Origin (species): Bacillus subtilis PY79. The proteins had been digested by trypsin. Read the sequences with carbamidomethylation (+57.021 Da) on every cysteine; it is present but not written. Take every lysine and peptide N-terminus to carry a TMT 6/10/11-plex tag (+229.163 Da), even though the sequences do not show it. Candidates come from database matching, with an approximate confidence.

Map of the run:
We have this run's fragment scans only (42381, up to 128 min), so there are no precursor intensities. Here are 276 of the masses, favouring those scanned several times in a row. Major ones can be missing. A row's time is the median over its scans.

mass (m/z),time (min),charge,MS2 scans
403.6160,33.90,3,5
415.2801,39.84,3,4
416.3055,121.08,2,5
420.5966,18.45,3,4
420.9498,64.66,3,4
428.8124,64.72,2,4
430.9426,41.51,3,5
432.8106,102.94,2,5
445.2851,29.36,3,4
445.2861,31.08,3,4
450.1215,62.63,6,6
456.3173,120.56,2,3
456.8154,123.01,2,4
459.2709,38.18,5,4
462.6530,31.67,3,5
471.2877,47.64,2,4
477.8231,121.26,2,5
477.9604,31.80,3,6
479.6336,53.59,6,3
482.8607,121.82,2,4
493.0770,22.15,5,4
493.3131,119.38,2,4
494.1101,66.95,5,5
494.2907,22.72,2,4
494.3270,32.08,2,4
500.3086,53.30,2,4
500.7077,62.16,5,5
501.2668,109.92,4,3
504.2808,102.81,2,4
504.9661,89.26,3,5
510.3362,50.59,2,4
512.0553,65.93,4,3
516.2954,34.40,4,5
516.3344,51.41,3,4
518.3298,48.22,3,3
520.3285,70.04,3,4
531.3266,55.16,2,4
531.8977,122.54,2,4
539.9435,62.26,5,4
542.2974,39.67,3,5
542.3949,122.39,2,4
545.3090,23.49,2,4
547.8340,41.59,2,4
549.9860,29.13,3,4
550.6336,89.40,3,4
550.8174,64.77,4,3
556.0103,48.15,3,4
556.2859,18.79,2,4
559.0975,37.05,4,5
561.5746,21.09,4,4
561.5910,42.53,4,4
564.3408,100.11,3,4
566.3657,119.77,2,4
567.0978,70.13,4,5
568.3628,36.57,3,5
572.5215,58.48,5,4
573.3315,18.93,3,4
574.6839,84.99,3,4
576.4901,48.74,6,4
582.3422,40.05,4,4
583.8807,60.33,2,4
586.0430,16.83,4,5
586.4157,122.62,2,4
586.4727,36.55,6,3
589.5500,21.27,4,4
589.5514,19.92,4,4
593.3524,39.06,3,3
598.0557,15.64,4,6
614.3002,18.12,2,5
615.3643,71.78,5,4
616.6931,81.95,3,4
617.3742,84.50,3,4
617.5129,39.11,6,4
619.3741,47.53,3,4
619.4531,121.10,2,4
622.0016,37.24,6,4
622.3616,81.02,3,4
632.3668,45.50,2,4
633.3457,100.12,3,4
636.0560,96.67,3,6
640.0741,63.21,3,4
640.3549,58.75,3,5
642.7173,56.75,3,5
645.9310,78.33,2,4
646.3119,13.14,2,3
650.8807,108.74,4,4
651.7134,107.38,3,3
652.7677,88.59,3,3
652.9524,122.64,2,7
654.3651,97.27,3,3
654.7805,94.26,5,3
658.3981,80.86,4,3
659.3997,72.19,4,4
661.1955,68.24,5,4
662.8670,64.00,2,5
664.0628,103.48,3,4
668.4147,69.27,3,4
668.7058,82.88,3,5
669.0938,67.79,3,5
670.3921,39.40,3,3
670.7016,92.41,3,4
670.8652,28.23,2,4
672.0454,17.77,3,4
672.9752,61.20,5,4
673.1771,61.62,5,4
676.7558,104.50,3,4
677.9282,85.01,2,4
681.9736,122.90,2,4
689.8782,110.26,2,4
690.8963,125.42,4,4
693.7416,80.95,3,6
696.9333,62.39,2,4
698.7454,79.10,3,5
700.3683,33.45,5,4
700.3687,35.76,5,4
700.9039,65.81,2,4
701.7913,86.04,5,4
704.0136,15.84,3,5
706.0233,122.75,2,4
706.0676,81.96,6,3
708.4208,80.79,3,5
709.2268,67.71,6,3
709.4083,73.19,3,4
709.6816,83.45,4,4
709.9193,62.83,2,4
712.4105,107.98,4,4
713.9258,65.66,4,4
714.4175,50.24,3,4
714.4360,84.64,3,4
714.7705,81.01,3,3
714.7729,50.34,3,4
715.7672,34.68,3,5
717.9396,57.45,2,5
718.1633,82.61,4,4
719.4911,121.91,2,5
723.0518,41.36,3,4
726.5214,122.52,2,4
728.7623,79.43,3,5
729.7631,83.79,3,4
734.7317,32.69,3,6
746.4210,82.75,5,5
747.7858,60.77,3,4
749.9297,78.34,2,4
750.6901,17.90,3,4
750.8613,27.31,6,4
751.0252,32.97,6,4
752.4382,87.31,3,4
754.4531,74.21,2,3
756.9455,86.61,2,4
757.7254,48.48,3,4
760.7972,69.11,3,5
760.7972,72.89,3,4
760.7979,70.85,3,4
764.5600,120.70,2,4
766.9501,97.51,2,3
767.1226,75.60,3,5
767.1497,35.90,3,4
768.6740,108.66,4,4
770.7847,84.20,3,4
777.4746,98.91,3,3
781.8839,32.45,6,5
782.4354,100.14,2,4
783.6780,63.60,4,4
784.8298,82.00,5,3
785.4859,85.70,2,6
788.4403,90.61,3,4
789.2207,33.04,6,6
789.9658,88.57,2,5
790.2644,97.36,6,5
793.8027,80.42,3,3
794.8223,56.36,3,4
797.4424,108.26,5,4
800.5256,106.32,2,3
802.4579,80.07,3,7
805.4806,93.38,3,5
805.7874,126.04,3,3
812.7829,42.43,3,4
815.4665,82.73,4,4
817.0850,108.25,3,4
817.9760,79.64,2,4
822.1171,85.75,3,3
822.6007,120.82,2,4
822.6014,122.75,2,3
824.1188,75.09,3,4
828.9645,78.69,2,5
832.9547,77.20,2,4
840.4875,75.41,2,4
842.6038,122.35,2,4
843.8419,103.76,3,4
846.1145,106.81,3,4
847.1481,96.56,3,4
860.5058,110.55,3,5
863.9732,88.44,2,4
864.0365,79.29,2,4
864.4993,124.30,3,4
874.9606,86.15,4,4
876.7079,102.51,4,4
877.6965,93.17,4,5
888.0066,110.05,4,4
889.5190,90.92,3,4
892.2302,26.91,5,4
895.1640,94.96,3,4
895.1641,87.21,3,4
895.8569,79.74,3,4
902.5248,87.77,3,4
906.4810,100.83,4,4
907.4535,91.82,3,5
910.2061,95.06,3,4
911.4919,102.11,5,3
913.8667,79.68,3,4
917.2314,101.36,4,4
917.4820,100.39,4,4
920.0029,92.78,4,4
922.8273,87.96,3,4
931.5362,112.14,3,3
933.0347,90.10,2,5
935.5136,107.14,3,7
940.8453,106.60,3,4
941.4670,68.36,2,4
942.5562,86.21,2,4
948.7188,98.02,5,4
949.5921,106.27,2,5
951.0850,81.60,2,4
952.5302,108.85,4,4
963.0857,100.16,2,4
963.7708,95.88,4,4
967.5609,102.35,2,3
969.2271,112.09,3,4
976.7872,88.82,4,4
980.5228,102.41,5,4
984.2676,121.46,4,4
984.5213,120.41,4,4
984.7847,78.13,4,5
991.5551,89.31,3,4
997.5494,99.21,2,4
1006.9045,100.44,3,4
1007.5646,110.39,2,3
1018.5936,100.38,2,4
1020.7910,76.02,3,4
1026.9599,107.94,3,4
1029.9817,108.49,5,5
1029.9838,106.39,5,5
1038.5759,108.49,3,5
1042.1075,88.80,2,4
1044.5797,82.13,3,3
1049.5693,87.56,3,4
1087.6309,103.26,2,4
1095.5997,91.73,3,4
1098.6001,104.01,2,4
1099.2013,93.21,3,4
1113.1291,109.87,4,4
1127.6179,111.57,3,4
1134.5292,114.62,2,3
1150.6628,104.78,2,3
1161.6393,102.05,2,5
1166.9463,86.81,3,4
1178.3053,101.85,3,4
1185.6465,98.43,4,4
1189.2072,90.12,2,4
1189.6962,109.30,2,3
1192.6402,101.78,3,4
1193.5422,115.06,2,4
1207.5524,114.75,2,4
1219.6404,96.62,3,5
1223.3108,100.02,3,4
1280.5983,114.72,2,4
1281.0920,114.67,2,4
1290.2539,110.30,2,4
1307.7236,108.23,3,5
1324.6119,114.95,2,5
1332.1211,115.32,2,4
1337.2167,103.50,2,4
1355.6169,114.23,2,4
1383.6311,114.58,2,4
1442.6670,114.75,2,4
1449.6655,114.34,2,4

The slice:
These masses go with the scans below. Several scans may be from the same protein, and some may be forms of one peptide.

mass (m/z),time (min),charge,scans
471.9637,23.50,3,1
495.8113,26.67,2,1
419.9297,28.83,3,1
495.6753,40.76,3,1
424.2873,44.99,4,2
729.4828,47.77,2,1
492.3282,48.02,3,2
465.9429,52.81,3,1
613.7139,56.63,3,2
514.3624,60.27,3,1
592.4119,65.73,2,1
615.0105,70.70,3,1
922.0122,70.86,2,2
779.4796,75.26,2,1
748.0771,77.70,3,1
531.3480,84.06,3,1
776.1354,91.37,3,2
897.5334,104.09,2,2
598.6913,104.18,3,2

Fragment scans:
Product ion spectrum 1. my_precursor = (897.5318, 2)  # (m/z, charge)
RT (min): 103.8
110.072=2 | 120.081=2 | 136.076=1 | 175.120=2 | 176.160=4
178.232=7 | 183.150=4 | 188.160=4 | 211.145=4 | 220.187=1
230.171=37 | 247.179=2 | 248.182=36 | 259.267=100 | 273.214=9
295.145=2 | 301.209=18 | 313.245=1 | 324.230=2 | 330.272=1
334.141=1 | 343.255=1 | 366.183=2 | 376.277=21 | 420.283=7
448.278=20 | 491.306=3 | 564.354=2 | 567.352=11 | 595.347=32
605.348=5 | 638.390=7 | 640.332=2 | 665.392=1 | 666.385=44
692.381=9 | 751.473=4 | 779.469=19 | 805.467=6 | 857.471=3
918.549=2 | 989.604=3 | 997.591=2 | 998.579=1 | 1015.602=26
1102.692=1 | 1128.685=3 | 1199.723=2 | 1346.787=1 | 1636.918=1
First choice: AFFALPLLSNDK
ID confidence: 99%
Source protein: DNA polymerase I (polA, O34996)
Peak identities: 120.08 imm(F), 183.15 int. LP-CO, 211.15 int. LP, 230.17 tag ion, 273.21 a1, 295.15 int. FF, 301.21 b1, 324.23 int. LPL, 366.18 int. FFA, 376.28 y1, 420.28 a2, 448.28 b2, 491.31 y2, 567.35 a3, 595.35 b3, 605.35 y3, 638.39 a4, 640.33 int. PLLSND, 665.39 y10-NH3^2, 666.39 b4, 692.38 y4, 751.47 a5, 779.47 b5, 805.47 y5, 918.55 y6, 989.60 b7, 997.59 y7-H2O, 998.58 y7-NH3, 1015.60 y7, 1102.69 b8, 1128.69 y8, 1199.72 y9, 1346.79 y10

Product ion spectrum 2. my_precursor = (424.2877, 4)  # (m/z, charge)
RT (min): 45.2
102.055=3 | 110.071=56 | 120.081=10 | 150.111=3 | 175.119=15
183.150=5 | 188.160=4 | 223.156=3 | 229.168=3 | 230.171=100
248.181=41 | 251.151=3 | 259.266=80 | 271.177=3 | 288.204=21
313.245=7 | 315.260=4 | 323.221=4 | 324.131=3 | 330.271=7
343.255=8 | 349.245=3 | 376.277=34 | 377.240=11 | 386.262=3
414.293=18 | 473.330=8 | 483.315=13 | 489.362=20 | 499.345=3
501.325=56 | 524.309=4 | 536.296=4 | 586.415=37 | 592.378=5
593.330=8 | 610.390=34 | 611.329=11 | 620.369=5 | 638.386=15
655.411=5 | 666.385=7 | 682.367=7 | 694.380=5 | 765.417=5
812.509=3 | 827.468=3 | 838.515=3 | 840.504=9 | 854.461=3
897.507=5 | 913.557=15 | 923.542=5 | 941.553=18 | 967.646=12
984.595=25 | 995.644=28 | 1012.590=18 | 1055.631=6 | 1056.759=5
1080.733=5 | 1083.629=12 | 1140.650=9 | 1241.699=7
First choice: LASHKLPIK
ID confidence: 99%
Source protein: Large ribosomal subunit protein uL16 (rplP, P14577)
Peak identities: 110.07 imm(H), 230.17 tag ion, 315.26 a1, 343.26 b1, 376.28 y1, 414.29 b2, 473.33 a3, 483.32 b3-H2O, 489.36 y2, 501.33 b3, 586.42 y3, 610.39 a4, 620.37 b4-H2O, 638.39 b4, 967.65 a5, 995.64 b5, 1056.76 y5

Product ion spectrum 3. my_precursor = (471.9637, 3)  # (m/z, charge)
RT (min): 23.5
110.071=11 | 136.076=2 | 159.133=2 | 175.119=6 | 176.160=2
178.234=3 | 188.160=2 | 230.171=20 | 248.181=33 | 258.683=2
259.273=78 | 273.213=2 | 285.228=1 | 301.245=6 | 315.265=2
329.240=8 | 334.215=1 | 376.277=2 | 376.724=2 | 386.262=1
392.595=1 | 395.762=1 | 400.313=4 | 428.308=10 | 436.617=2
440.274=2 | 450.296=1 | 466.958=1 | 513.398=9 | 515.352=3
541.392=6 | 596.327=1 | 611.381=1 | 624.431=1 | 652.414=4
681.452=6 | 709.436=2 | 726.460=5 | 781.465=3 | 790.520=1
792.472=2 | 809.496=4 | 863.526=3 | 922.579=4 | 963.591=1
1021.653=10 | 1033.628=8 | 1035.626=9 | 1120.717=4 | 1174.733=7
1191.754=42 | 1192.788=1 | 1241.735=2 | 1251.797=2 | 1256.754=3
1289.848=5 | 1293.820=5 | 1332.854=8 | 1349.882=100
First choice: VVIM[Oxidation]GHKR
ID confidence: 99%
Source protein: Uncharacterized ABC transporter ATP-binding protein YkpA (ykpA, O31716)
Peak identities: 110.07 imm(H), 175.12 y1, 230.17 tag ion, 301.25 a1, 329.24 b1, 400.31 a2, 428.31 b2, 513.40 a3, 515.35 y2-NH3, 541.39 b3, 611.38 b7-H2O^2, 624.43 b4-CH4SO, 652.41 y3-NH3, 681.45 b5-CH4SO, 709.44 y4-NH3, 726.46 y4, 809.50 y5-CH4SO, 922.58 y6-CH4SO, 1021.65 y7-CH4SO

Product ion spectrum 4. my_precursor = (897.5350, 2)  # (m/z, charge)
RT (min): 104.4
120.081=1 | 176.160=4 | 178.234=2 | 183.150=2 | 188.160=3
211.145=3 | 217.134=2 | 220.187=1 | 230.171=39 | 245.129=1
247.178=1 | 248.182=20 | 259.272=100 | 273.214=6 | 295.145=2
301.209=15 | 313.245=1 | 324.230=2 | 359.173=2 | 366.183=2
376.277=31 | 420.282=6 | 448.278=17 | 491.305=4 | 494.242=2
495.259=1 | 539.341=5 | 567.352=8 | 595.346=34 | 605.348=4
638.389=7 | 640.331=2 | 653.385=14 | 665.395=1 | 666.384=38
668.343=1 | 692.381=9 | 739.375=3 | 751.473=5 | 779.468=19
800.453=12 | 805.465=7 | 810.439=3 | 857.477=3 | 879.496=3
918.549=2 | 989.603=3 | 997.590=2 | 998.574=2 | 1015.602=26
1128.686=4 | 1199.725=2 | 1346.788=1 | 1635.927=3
Same precursor as scan 1. Recurring here: that scan's y3, y4, y5, y6, y7, y8, y9 and y10.
First choice: AFFALPLLSNDK
ID confidence: 99%
Source protein: DNA polymerase I (polA, O34996)
Peak identities: 120.08 imm(F), 183.15 int. LP-CO, 211.15 int. LP, 230.17 tag ion, 273.21 a1, 295.15 int. FF, 301.21 b1, 324.23 int. LPL, 366.18 int. FFA, 376.28 y1, 420.28 a2, 448.28 b2, 491.31 y2, 567.35 a3, 595.35 b3, 605.35 y3, 638.39 a4, 640.33 int. PLLSND, 666.38 b4, 692.38 y4, 751.47 a5, 779.47 b5, 805.47 y5, 918.55 y6, 989.60 b7, 997.59 y7-H2O, 998.57 y7-NH3, 1015.60 y7, 1128.69 y8, 1199.73 y9, 1346.79 y10

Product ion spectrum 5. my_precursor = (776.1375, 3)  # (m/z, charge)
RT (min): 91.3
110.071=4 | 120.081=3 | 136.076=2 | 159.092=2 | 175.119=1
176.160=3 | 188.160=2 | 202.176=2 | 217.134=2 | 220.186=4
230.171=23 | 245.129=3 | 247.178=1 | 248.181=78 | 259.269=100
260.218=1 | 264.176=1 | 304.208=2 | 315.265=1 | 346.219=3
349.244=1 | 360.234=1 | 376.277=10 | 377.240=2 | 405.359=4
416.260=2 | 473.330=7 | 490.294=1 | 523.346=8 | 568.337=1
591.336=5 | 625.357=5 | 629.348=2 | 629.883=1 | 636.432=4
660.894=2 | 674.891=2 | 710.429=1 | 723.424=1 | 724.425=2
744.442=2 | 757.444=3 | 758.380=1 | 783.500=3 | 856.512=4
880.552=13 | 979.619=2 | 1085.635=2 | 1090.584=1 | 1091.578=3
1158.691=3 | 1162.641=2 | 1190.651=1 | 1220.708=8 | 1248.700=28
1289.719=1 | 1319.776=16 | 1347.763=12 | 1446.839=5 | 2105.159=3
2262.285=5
First choice: FVDKEGNVVPFIFK
ID confidence: 90%
Source protein: Uncharacterized protein YqbN (yqbN, P45930)
Peak identities: 120.08 imm(F), 230.17 tag ion, 349.24 a1, 376.28 y1, 377.24 b1, 523.35 y2, 591.34 b3, 636.43 y3, 783.50 y4, 880.55 y5, 979.62 y6, 1220.71 a7, 1248.70 b7, 1319.78 a8, 1347.76 b8, 1446.84 b9

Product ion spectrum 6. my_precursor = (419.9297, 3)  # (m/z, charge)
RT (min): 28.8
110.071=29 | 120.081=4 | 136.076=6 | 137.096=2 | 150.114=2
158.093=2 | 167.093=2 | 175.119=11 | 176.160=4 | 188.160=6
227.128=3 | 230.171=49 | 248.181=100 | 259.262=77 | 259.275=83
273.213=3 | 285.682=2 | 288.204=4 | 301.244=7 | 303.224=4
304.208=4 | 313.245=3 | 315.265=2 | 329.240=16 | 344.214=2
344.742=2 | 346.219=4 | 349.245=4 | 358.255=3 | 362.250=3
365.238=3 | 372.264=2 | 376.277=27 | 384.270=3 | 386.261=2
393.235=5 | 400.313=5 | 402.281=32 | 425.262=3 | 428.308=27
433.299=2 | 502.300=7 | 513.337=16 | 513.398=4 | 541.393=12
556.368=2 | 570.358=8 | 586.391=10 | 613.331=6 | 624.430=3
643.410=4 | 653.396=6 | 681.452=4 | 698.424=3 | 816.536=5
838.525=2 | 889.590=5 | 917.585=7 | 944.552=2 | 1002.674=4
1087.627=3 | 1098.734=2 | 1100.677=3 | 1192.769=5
Against scan 3, the neutral mass is about 156.10 Da lighter. Recurring here: that scan's b1, b2 and b3. Shifted by that mass: scan 3's y4 to 570.36 (y3 here).
First choice: VVIM[Oxidation]GHK
ID confidence: 99%
Source protein: Uncharacterized ABC transporter ATP-binding protein YkpA (ykpA, O31716)
Peak identities: 110.07 imm(H), 230.17 tag ion, 285.68 y3^2, 301.24 a1, 329.24 b1, 376.28 y1, 400.31 a2, 428.31 b2, 513.34 y2, 513.40 a3, 541.39 b3, 570.36 y3, 624.43 b4-CH4SO, 653.40 y4-CH4SO, 681.45 b5-CH4SO

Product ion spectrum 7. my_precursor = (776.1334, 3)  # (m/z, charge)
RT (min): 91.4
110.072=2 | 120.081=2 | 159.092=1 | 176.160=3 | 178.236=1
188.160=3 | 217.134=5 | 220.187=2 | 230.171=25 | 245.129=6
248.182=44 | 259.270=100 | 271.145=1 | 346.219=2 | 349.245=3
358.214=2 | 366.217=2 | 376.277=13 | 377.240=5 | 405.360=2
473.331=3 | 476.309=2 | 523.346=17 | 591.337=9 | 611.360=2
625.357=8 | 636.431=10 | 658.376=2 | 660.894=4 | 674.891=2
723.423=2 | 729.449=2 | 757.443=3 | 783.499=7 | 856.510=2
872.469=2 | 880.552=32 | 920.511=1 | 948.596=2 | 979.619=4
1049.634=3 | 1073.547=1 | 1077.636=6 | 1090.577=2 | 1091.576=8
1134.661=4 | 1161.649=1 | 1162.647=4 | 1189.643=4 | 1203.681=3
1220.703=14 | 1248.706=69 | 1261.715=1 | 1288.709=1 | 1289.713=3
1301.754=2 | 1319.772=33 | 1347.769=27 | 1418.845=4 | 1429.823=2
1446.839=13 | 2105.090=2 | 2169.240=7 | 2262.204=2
The same precursor as scan 5 and at about the same time. The peaks in common include scan 5's b8, b9, y1, y2, y3, y4, y5 and y6.
First choice: FVDKEGNVVPFIFK
ID confidence: 99%
Source protein: Uncharacterized protein YqbN (yqbN, P45930)
Peak identities: 120.08 imm(F), 217.13 int. PF-CO, 230.17 tag ion, 245.13 int. PF, 349.25 a1, 358.21 int. PFI, 376.28 y1, 377.24 b1, 476.31 b2, 523.35 y2, 591.34 b3, 636.43 y3, 658.38 int. KEGN, 783.50 y4, 880.55 y5, 948.60 b4, 979.62 y6, 1077.64 b5, 1134.66 b6, 1220.70 a7, 1248.71 b7, 1319.77 a8, 1347.77 b8, 1418.85 a9, 1429.82 b9-NH3, 1446.84 b9

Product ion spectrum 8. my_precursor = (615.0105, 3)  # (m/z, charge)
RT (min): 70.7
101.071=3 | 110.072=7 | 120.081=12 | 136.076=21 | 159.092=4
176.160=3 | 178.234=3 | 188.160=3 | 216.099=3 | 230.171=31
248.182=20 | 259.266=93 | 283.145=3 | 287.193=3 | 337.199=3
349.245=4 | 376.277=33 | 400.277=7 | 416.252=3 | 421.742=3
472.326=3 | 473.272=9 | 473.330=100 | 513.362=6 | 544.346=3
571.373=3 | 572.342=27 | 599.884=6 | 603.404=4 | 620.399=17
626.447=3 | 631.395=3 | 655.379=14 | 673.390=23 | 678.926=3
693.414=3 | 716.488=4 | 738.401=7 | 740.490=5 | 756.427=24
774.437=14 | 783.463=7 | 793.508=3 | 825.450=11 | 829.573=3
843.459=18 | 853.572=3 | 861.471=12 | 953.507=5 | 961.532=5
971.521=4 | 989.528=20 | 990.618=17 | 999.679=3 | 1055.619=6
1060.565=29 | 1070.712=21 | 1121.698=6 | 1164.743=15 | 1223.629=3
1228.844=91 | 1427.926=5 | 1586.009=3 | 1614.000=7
First choice: WGVTTSQAYFPK
ID confidence: 99%
Source protein: Uncharacterized ABC transporter ATP-binding protein YkpA (ykpA, O31716)
Peak identities: 101.07 imm(Q), 120.08 imm(F), 136.08 imm(Y), 159.09 imm(W), 216.10 int. SQ, 230.17 tag ion, 376.28 y1, 416.25 b1, 473.27 b2, 473.33 y2, 544.35 a3, 572.34 b3, 620.40 y3, 655.38 b4-H2O, 673.39 b4, 756.43 b5-H2O, 774.44 b5, 783.46 y4, 843.46 b6-H2O, 861.47 b6, 961.53 a7, 971.52 b7-H2O, 989.53 b7, 1060.57 b8, 1223.63 b9
Probably co-isolated: GLILNIK, 2+, precursor 614.92. Ions: 400.28 b2, 513.36 b3, 603.40 y3, 626.45 b4, 716.49 y4, 740.49 b5, 829.57 y5, 853.57 b6

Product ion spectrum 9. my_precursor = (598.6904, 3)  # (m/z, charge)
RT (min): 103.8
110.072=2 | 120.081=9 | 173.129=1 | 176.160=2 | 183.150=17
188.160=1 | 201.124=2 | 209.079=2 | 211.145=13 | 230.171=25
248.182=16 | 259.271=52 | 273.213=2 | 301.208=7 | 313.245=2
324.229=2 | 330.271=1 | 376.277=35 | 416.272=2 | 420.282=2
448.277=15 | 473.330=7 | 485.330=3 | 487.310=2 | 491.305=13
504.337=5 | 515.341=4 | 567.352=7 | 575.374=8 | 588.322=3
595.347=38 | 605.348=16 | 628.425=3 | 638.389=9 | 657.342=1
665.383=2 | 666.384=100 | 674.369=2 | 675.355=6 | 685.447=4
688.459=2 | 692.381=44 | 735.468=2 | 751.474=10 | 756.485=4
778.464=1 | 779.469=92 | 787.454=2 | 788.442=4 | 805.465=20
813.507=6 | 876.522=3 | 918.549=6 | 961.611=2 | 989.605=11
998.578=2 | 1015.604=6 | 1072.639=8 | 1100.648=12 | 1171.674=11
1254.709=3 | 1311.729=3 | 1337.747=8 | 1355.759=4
Same neutral mass as scan 1, in a different charge state and at about the same time. Shared peaks include scan 1's b7, y1, y2, y3, y4, y5, y6 and y7.
First choice: AFFALPLLSNDK
ID confidence: 99%
Source protein: DNA polymerase I (polA, O34996)
Peak identities: 120.08 imm(F), 173.13 int. LS-CO, 183.15 int. LP-CO, 201.12 int. LS, 211.15 int. LP, 230.17 tag ion, 273.21 a1, 301.21 b1, 324.23 int. LPL, 376.28 y1, 420.28 a2, 448.28 b2, 491.31 y2, 567.35 a3, 588.32 y3-NH3, 595.35 b3, 605.35 y3, 638.39 a4, 665.38 y10-NH3^2, 666.38 b4, 674.37 y4-H2O, 675.36 y4-NH3, 692.38 y4, 751.47 a5, 779.47 b5, 787.45 y5-H2O, 788.44 y5-NH3, 805.47 y5, 876.52 b6, 918.55 y6, 961.61 a7, 989.61 b7, 998.58 y7-NH3, 1015.60 y7

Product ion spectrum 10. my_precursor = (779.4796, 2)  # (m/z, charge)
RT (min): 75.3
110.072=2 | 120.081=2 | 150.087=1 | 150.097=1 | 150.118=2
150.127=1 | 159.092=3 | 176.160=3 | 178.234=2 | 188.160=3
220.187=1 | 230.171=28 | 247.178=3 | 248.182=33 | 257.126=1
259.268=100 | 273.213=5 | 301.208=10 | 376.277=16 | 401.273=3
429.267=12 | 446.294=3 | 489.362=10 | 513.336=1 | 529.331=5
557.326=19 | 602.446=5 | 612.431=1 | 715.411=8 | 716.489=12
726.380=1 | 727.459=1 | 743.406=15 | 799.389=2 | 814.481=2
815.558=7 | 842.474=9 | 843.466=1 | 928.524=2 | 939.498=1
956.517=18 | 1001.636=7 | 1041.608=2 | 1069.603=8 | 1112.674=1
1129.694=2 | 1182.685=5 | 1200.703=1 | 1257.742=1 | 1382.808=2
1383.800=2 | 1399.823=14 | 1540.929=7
First choice: AQQWVNILK
ID confidence: 99%
Source protein: Uncharacterized lipoprotein YqeF (yqeF, P54451)
Peak identities: 159.09 imm(W), 230.17 tag ion, 257.13 int. QQ, 273.21 a1, 301.21 b1, 376.28 y1, 401.27 a2, 429.27 b2, 489.36 y2, 529.33 a3, 557.33 b3, 602.45 y3, 715.41 a4, 716.49 y4, 726.38 b4-NH3, 743.41 b4, 814.48 a5, 815.56 y5, 842.47 b5, 928.52 a6, 939.50 b6-NH3, 956.52 b6, 1001.64 y6, 1041.61 a7, 1069.60 b7, 1112.67 y7-NH3, 1129.69 y7, 1182.69 b8

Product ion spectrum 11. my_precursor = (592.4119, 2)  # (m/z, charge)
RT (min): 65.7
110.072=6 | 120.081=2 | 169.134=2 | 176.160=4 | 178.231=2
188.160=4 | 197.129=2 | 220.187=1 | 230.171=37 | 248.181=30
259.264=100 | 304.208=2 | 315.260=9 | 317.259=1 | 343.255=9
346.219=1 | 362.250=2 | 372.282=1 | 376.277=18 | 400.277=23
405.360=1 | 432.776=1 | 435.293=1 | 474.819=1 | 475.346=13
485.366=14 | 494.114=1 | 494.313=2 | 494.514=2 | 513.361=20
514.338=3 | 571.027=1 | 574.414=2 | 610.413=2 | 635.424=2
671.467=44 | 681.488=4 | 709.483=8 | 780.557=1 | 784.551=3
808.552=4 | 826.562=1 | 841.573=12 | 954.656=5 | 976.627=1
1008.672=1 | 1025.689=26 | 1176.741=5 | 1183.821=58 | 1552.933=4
First choice: IGLPVVK
ID confidence: 99%
Source protein: DNA polymerase I (polA, O34996)
Peak identities: 230.17 tag ion, 315.26 a1, 343.26 b1, 372.28 a2, 376.28 y1, 400.28 b2, 475.35 y2, 485.37 a3, 513.36 b3, 574.41 y3, 610.41 b4, 671.47 y4, 681.49 a5, 709.48 b5, 780.56 a6, 784.55 y5, 808.55 b6, 841.57 y6, 1183.82 precursor

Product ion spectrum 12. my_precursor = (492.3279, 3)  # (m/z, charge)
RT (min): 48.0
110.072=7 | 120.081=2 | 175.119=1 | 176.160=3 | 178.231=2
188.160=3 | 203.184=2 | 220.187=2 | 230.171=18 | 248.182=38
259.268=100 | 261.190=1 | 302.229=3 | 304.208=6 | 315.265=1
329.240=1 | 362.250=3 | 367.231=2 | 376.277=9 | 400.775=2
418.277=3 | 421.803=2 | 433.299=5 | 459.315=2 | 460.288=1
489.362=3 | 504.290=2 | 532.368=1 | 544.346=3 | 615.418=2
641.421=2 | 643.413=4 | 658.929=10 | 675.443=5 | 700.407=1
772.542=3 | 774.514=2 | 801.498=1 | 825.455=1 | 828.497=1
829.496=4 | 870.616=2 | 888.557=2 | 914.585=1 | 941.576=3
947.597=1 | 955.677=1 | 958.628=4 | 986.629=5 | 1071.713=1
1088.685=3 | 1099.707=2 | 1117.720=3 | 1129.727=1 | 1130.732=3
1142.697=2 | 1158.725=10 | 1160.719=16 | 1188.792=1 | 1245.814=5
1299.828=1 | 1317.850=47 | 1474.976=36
First choice: GGKVWIK
ID confidence: 90%
Source protein: Large ribosomal subunit protein uL16 (rplP, P14577)
Peak identities: 230.17 tag ion, 376.28 y1, 400.78 b4^2, 489.36 y2, 675.44 y3, 774.51 y4, 958.63 a5, 986.63 b5, 1071.71 a6, 1099.71 b6, 1188.79 y6, 1474.98 precursor

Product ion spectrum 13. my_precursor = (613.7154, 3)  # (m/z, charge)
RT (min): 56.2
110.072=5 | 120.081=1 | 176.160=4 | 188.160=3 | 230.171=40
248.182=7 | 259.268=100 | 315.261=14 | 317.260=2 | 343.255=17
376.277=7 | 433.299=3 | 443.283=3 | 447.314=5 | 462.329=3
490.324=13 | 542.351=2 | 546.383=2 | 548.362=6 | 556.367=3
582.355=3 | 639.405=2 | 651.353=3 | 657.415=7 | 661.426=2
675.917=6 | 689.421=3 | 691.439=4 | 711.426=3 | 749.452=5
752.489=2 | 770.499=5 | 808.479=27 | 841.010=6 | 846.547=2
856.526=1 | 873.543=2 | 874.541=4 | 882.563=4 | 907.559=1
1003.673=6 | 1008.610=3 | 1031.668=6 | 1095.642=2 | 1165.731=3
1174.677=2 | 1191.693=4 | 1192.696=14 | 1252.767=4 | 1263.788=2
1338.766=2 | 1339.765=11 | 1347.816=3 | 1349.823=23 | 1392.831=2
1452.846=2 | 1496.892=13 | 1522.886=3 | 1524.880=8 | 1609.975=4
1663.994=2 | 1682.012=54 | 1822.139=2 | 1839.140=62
First choice: IFPSKPYTAK
ID confidence: 99%
Source protein: Large ribosomal subunit protein uL16 (rplP, P14577)
Peak identities: 120.08 imm(F), 230.17 tag ion, 315.26 a1, 343.26 b1, 376.28 y1, 447.31 y2, 462.33 a2, 490.32 b2, 542.35 int. PSK, 548.36 y3, 639.41 int. PSKP, 689.42 int. FPSK, 711.43 y4, 808.48 y5, 1003.67 a5, 1031.67 b5, 1165.73 y6, 1252.77 y7, 1349.82 y8, 1392.83 b8, 1496.89 y9, 1839.14 precursor

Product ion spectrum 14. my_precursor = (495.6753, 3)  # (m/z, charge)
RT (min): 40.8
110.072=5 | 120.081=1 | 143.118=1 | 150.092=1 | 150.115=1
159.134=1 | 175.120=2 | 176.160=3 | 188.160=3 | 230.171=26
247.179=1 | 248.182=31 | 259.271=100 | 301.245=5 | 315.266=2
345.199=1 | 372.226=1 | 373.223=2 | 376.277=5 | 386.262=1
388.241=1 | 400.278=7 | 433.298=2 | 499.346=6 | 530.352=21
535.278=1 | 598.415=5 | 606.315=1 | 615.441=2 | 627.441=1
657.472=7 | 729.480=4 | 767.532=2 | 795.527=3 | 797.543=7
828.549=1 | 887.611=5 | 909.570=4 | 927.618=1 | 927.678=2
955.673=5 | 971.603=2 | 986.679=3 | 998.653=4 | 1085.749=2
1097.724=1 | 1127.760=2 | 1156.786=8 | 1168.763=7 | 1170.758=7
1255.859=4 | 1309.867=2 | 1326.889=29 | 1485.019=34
First choice: VAVVKPGK
ID confidence: 99%
Source protein: Large ribosomal subunit protein uL16 (rplP, P14577)
Peak identities: 230.17 tag ion, 301.25 a1, 376.28 y1, 400.28 b2, 433.30 y2, 499.35 b3, 530.35 y3, 598.42 b4, 887.61 y4, 927.68 a5, 955.67 b5, 986.68 y5, 1085.75 y6, 1156.79 y7, 1485.02 precursor

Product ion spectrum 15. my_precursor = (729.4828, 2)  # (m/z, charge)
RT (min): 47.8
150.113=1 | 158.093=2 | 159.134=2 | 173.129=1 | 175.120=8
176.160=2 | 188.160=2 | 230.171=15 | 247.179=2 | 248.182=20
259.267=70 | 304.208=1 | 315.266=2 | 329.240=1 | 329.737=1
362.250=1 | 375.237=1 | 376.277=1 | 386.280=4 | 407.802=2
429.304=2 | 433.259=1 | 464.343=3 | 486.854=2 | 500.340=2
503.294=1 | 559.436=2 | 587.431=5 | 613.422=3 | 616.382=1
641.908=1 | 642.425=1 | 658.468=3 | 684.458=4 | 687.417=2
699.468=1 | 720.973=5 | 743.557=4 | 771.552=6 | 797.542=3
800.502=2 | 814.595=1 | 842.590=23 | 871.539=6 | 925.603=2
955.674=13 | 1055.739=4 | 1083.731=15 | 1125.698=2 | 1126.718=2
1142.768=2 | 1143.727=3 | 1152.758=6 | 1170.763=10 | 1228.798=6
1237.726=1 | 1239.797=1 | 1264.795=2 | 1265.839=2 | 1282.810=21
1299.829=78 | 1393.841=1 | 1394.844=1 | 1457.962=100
First choice: KALAIQSLR
ID confidence: 99%
Source protein: DNA polymerase I (polA, O34996)
Peak identities: 158.09 y1-NH3, 175.12 y1, 230.17 tag ion, 375.24 y3, 503.29 y4, 559.44 a1, 587.43 b1, 616.38 y5, 642.43 b8^2, 658.47 b2, 687.42 y6, 720.97 precursor-NH3^2, 743.56 a3, 771.55 b3, 800.50 y7, 814.60 a4, 842.59 b4, 871.54 y8, 955.67 b5, 1055.74 a6, 1083.73 b6, 1142.77 a7, 1152.76 b7-H2O, 1170.76 b7, 1265.84 b8-H2O, 1457.96 precursor

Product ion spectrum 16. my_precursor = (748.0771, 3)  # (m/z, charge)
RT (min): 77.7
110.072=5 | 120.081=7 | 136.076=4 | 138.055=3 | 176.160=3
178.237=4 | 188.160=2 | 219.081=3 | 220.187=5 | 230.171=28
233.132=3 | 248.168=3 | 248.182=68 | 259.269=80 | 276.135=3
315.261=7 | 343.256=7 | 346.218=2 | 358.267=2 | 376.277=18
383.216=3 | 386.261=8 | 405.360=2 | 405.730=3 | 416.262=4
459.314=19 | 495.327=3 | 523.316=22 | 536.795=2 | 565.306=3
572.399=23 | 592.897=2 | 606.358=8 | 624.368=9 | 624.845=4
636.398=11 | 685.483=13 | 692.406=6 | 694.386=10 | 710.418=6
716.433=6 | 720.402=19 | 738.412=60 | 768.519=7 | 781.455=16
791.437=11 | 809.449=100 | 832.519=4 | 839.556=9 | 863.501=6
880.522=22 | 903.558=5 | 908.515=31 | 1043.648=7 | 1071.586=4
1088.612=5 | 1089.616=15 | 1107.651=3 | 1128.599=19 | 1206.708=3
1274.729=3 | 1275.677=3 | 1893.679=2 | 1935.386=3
First choice: GVHTNAVYGFAM[Oxidation]ILM[Oxidation]K
ID confidence: 99%
Source protein: DNA polymerase I (polA, O34996)
Peak identities: 110.07 imm(H), 120.08 imm(F), 136.08 imm(Y), 219.08 int. AM[Oxidation], 230.17 tag ion, 276.14 int. GFA, 358.27 a2, 376.28 y1, 386.26 b2, 459.31 y2-CH4SO, 495.33 a3, 523.32 b3, 572.40 y3-CH4SO, 606.36 b4-H2O, 624.37 b4, 636.40 y3, 685.48 y4-CH4SO, 710.42 a5, 720.40 b5-H2O, 738.41 b5, 781.46 a6, 791.44 b6-H2O, 809.45 b6, 832.52 y5-CH4SO, 880.52 a7, 903.56 y6-CH4SO, 908.52 b7, 1071.59 b8, 1107.65 y8-CH4SO, 1128.60 b9, 1275.68 b10

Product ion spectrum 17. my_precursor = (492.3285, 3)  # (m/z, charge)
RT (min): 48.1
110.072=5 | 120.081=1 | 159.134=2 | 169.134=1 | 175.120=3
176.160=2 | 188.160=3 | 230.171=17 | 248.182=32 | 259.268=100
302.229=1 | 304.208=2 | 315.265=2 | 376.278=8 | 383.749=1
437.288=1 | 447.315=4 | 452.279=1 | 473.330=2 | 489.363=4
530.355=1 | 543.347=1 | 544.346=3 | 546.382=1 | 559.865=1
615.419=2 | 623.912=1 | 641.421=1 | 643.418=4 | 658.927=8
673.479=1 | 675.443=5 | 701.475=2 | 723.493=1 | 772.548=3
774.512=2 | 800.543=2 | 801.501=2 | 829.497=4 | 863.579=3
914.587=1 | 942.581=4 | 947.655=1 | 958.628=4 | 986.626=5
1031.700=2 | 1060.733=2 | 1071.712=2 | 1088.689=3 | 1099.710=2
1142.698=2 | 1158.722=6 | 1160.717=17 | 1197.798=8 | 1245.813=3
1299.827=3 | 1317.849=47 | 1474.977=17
The same precursor as scan 12 and at about the same time. Shared peaks include scan 12's b5, b6, y1, y2, y3 and y4.
First choice: GGKVWIK
ID confidence: 90%
Source protein: Large ribosomal subunit protein uL16 (rplP, P14577)
Peak identities: 230.17 tag ion, 376.28 y1, 489.36 y2, 673.48 a3, 675.44 y3, 701.48 b3, 772.55 a4, 774.51 y4, 800.54 b4, 958.63 a5, 986.63 b5, 1071.71 a6, 1099.71 b6, 1474.98 precursor

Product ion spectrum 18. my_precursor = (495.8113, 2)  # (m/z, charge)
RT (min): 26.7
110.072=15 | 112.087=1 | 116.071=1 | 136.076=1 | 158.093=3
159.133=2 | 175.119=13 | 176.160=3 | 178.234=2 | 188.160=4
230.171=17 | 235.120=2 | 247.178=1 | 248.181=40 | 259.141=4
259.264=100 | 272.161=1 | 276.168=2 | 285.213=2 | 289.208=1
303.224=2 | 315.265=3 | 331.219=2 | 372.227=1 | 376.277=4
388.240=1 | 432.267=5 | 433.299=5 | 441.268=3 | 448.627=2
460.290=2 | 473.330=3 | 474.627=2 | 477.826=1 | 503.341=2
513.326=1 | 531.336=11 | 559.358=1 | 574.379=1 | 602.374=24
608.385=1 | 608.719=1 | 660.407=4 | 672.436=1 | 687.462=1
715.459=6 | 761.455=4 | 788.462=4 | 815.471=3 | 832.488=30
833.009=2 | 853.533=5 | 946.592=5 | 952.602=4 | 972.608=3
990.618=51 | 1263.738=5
First choice: TTVAITR
ID confidence: 99%
Source protein: DNA polymerase I (polA, O34996)
Peak identities: 112.09 imm(R-NH3), 158.09 y1-NH3, 175.12 y1, 230.17 tag ion, 259.14 y2-NH3, 276.17 y2, 303.22 a1, 331.22 b1, 372.23 y3-NH3, 432.27 b2, 460.29 y4, 503.34 a3, 513.33 b3-H2O, 531.34 b3, 559.36 y5, 574.38 a4, 602.37 b4, 660.41 y6, 687.46 a5, 715.46 b5, 990.62 precursor

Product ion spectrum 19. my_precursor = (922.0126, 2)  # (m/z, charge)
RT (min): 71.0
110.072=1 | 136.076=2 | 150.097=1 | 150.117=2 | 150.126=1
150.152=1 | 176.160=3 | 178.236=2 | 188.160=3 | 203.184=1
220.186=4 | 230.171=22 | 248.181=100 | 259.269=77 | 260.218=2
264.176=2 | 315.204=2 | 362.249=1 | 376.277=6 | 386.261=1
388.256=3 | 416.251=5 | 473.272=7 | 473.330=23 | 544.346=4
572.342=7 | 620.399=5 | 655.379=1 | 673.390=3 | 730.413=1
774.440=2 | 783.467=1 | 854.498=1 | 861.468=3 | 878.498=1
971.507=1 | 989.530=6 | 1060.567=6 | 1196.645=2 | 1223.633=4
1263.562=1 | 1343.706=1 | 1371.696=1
Same neutral mass as scan 8, at another charge and at about the same time. Recurring here: scan 8's b6, b7, b8, b9, y1, y2, y3 and y4.
First choice: WGVTTSQAYFPK
ID confidence: 99%
Source protein: Uncharacterized ABC transporter ATP-binding protein YkpA (ykpA, O31716)
Peak identities: 136.08 imm(Y), 230.17 tag ion, 376.28 y1, 388.26 a1, 416.25 b1, 473.27 b2, 473.33 y2, 544.35 a3, 572.34 b3, 620.40 y3, 655.38 b4-H2O, 673.39 b4, 774.44 b5, 783.47 y4, 854.50 y5, 861.47 b6, 989.53 b7, 1060.57 b8, 1223.63 b9

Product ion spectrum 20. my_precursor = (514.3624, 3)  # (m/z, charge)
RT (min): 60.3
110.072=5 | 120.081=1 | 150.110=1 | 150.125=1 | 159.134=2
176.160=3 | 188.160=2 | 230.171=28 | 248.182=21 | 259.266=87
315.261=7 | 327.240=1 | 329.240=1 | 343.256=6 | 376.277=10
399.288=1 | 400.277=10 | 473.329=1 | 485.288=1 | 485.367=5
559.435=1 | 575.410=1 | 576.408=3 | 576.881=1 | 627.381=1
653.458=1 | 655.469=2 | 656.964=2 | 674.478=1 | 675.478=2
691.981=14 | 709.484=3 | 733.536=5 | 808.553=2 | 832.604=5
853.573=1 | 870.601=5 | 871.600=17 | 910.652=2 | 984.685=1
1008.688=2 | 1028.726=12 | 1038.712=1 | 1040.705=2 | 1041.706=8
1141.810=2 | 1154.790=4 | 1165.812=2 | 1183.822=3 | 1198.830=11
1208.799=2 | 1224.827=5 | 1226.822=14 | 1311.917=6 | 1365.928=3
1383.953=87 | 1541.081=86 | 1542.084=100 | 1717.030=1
Relative to scan 11, the neutral mass is about 357.26 Da heavier. The peaks in common include scan 11's b1, b2, b5, b6 and y1. Moved by the same mass: that scan's y2 to 832.60 (y3 here), y4 to 1028.73 (y5 here), y5 to 1141.81 (y6 here), y6 to 1198.83 (y7 here).
First choice: IGLPVVKK
ID confidence: 90%
Source protein: DNA polymerase I (polA, O34996)
Peak identities: 230.17 tag ion, 315.26 a1, 343.26 b1, 376.28 y1, 400.28 b2, 485.37 a3, 709.48 b5, 733.54 y2, 808.55 b6, 832.60 y3, 1028.73 y5, 1141.81 y6, 1165.81 b7, 1198.83 y7, 1541.08 precursor, 1542.08 precursor iso1

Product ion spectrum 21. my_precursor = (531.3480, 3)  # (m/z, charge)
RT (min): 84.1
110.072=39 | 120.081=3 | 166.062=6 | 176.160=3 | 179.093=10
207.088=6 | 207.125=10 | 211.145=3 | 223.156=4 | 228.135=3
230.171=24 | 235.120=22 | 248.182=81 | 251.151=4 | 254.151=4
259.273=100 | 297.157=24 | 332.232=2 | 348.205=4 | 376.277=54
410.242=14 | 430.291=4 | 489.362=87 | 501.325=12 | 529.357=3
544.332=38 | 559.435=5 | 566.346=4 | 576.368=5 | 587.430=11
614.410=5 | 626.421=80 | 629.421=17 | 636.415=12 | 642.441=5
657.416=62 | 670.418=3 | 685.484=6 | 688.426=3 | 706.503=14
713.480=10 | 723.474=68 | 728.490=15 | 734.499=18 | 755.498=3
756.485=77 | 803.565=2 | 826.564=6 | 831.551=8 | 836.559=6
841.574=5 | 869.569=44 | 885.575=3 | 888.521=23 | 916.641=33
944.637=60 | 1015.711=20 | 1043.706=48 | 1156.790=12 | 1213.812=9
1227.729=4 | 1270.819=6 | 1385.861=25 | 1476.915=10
First choice: no peptide assigned

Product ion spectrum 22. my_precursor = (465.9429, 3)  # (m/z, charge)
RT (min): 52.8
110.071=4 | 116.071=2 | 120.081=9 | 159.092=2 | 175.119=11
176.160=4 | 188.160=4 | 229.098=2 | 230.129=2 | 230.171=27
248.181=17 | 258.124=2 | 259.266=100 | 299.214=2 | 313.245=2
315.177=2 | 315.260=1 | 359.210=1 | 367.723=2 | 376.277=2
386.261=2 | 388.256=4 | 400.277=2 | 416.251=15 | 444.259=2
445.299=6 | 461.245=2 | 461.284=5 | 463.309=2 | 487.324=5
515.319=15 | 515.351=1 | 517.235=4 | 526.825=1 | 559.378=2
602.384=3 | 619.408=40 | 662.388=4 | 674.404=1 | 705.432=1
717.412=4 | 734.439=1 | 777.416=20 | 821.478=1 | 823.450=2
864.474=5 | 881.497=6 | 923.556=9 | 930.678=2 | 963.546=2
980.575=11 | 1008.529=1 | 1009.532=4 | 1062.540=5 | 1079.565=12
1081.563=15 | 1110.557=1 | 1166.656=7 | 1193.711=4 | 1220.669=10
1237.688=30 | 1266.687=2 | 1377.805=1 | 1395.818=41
First choice: WVFDSKR
ID confidence: 99%
Source protein: DNA polymerase I (polA, O34996)
Peak identities: 120.08 imm(F), 159.09 imm(W), 175.12 y1, 230.17 tag ion, 359.21 y4-NH3^2, 367.72 y4^2, 388.26 a1, 416.25 b1, 487.32 a2, 515.32 b2, 515.35 y2-NH3, 602.38 y3-NH3, 619.41 y3, 662.39 b3, 717.41 y4-NH3, 734.44 y4, 777.42 b4, 864.47 y5-NH3, 963.55 y6-NH3, 980.58 y6, 1395.82 precursor

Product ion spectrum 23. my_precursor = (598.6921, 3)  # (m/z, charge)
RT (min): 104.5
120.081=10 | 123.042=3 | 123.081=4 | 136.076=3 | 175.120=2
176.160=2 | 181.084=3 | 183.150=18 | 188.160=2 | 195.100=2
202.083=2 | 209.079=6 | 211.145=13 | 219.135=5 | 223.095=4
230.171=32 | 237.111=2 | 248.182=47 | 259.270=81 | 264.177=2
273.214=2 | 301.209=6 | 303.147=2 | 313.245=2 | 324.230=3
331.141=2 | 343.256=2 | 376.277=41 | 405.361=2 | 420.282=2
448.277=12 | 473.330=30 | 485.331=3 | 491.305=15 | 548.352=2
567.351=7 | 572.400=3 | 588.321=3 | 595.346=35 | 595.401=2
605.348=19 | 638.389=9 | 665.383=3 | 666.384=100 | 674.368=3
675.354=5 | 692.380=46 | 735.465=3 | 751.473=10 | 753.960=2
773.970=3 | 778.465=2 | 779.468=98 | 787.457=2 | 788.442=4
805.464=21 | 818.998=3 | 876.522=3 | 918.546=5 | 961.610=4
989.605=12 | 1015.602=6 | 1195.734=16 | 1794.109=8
Same neutral mass as scan 4, in a different charge state and at about the same time. Recurring here: scan 4's b7, y1, y2, y3, y4, y5, y6 and y7.
First choice: AFFALPLLSNDK
ID confidence: 99%
Source protein: DNA polymerase I (polA, O34996)
Peak identities: 120.08 imm(F), 183.15 int. LP-CO, 202.08 int. SN, 211.15 int. LP, 230.17 tag ion, 273.21 a1, 301.21 b1, 324.23 int. LPL, 376.28 y1, 420.28 a2, 448.28 b2, 491.31 y2, 567.35 a3, 588.32 y3-NH3, 595.35 b3, 605.35 y3, 638.39 a4, 665.38 y10-NH3^2, 666.38 b4, 674.37 y4-H2O, 675.35 y4-NH3, 692.38 y4, 751.47 a5, 779.47 b5, 787.46 y5-H2O, 788.44 y5-NH3, 805.46 y5, 876.52 b6, 918.55 y6, 961.61 a7, 989.61 b7, 1015.60 y7

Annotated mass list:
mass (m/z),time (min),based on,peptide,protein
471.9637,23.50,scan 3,VVIM[Oxidation]GHKR,ykpA
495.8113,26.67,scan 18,TTVAITR,polA
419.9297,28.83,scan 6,VVIM[Oxidation]GHK,ykpA
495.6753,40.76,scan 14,VAVVKPGK,rplP
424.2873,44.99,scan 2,LASHKLPIK,rplP
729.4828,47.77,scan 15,KALAIQSLR,polA
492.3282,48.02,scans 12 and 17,GGKVWIK,rplP
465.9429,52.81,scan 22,WVFDSKR,polA
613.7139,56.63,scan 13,IFPSKPYTAK,rplP
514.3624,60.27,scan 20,IGLPVVKK,polA
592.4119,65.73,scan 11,IGLPVVK,polA
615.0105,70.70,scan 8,WGVTTSQAYFPK,ykpA
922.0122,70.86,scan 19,WGVTTSQAYFPK,ykpA
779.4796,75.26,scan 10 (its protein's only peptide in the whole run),AQQWVNILK,yqeF (rests on one peptide)
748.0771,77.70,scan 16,GVHTNAVYGFAM[Oxidation]ILM[Oxidation]K,polA
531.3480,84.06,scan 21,no label,-
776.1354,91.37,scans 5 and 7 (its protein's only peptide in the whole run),FVDKEGNVVPFIFK,yqbN (rests on one peptide)
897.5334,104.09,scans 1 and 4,AFFALPLLSNDK,polA
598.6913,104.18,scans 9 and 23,AFFALPLLSNDK,polA

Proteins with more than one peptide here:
- Scans 1, 4, 9, 11, 15, 16, 18, 20, 22 and 23: 7 peptides of DNA polymerase I (polA, O34996). These scans cover residues 19-46, 147-153, 373-379, 454-462 and 546-553 of its 880 residues.
- Scans 2, 12, 13, 14 and 17: 4 peptides of Large ribosomal subunit protein uL16 (rplP, P14577). These scans cover residues 61-77, 94-101 and 120-128 of its 144 residues.
- Scans 3, 6, 8 and 19: 3 peptides of Uncharacterized ABC transporter ATP-binding protein YkpA (ykpA, O31716). These scans cover residues 84-91 and 378-389 of its 540 residues.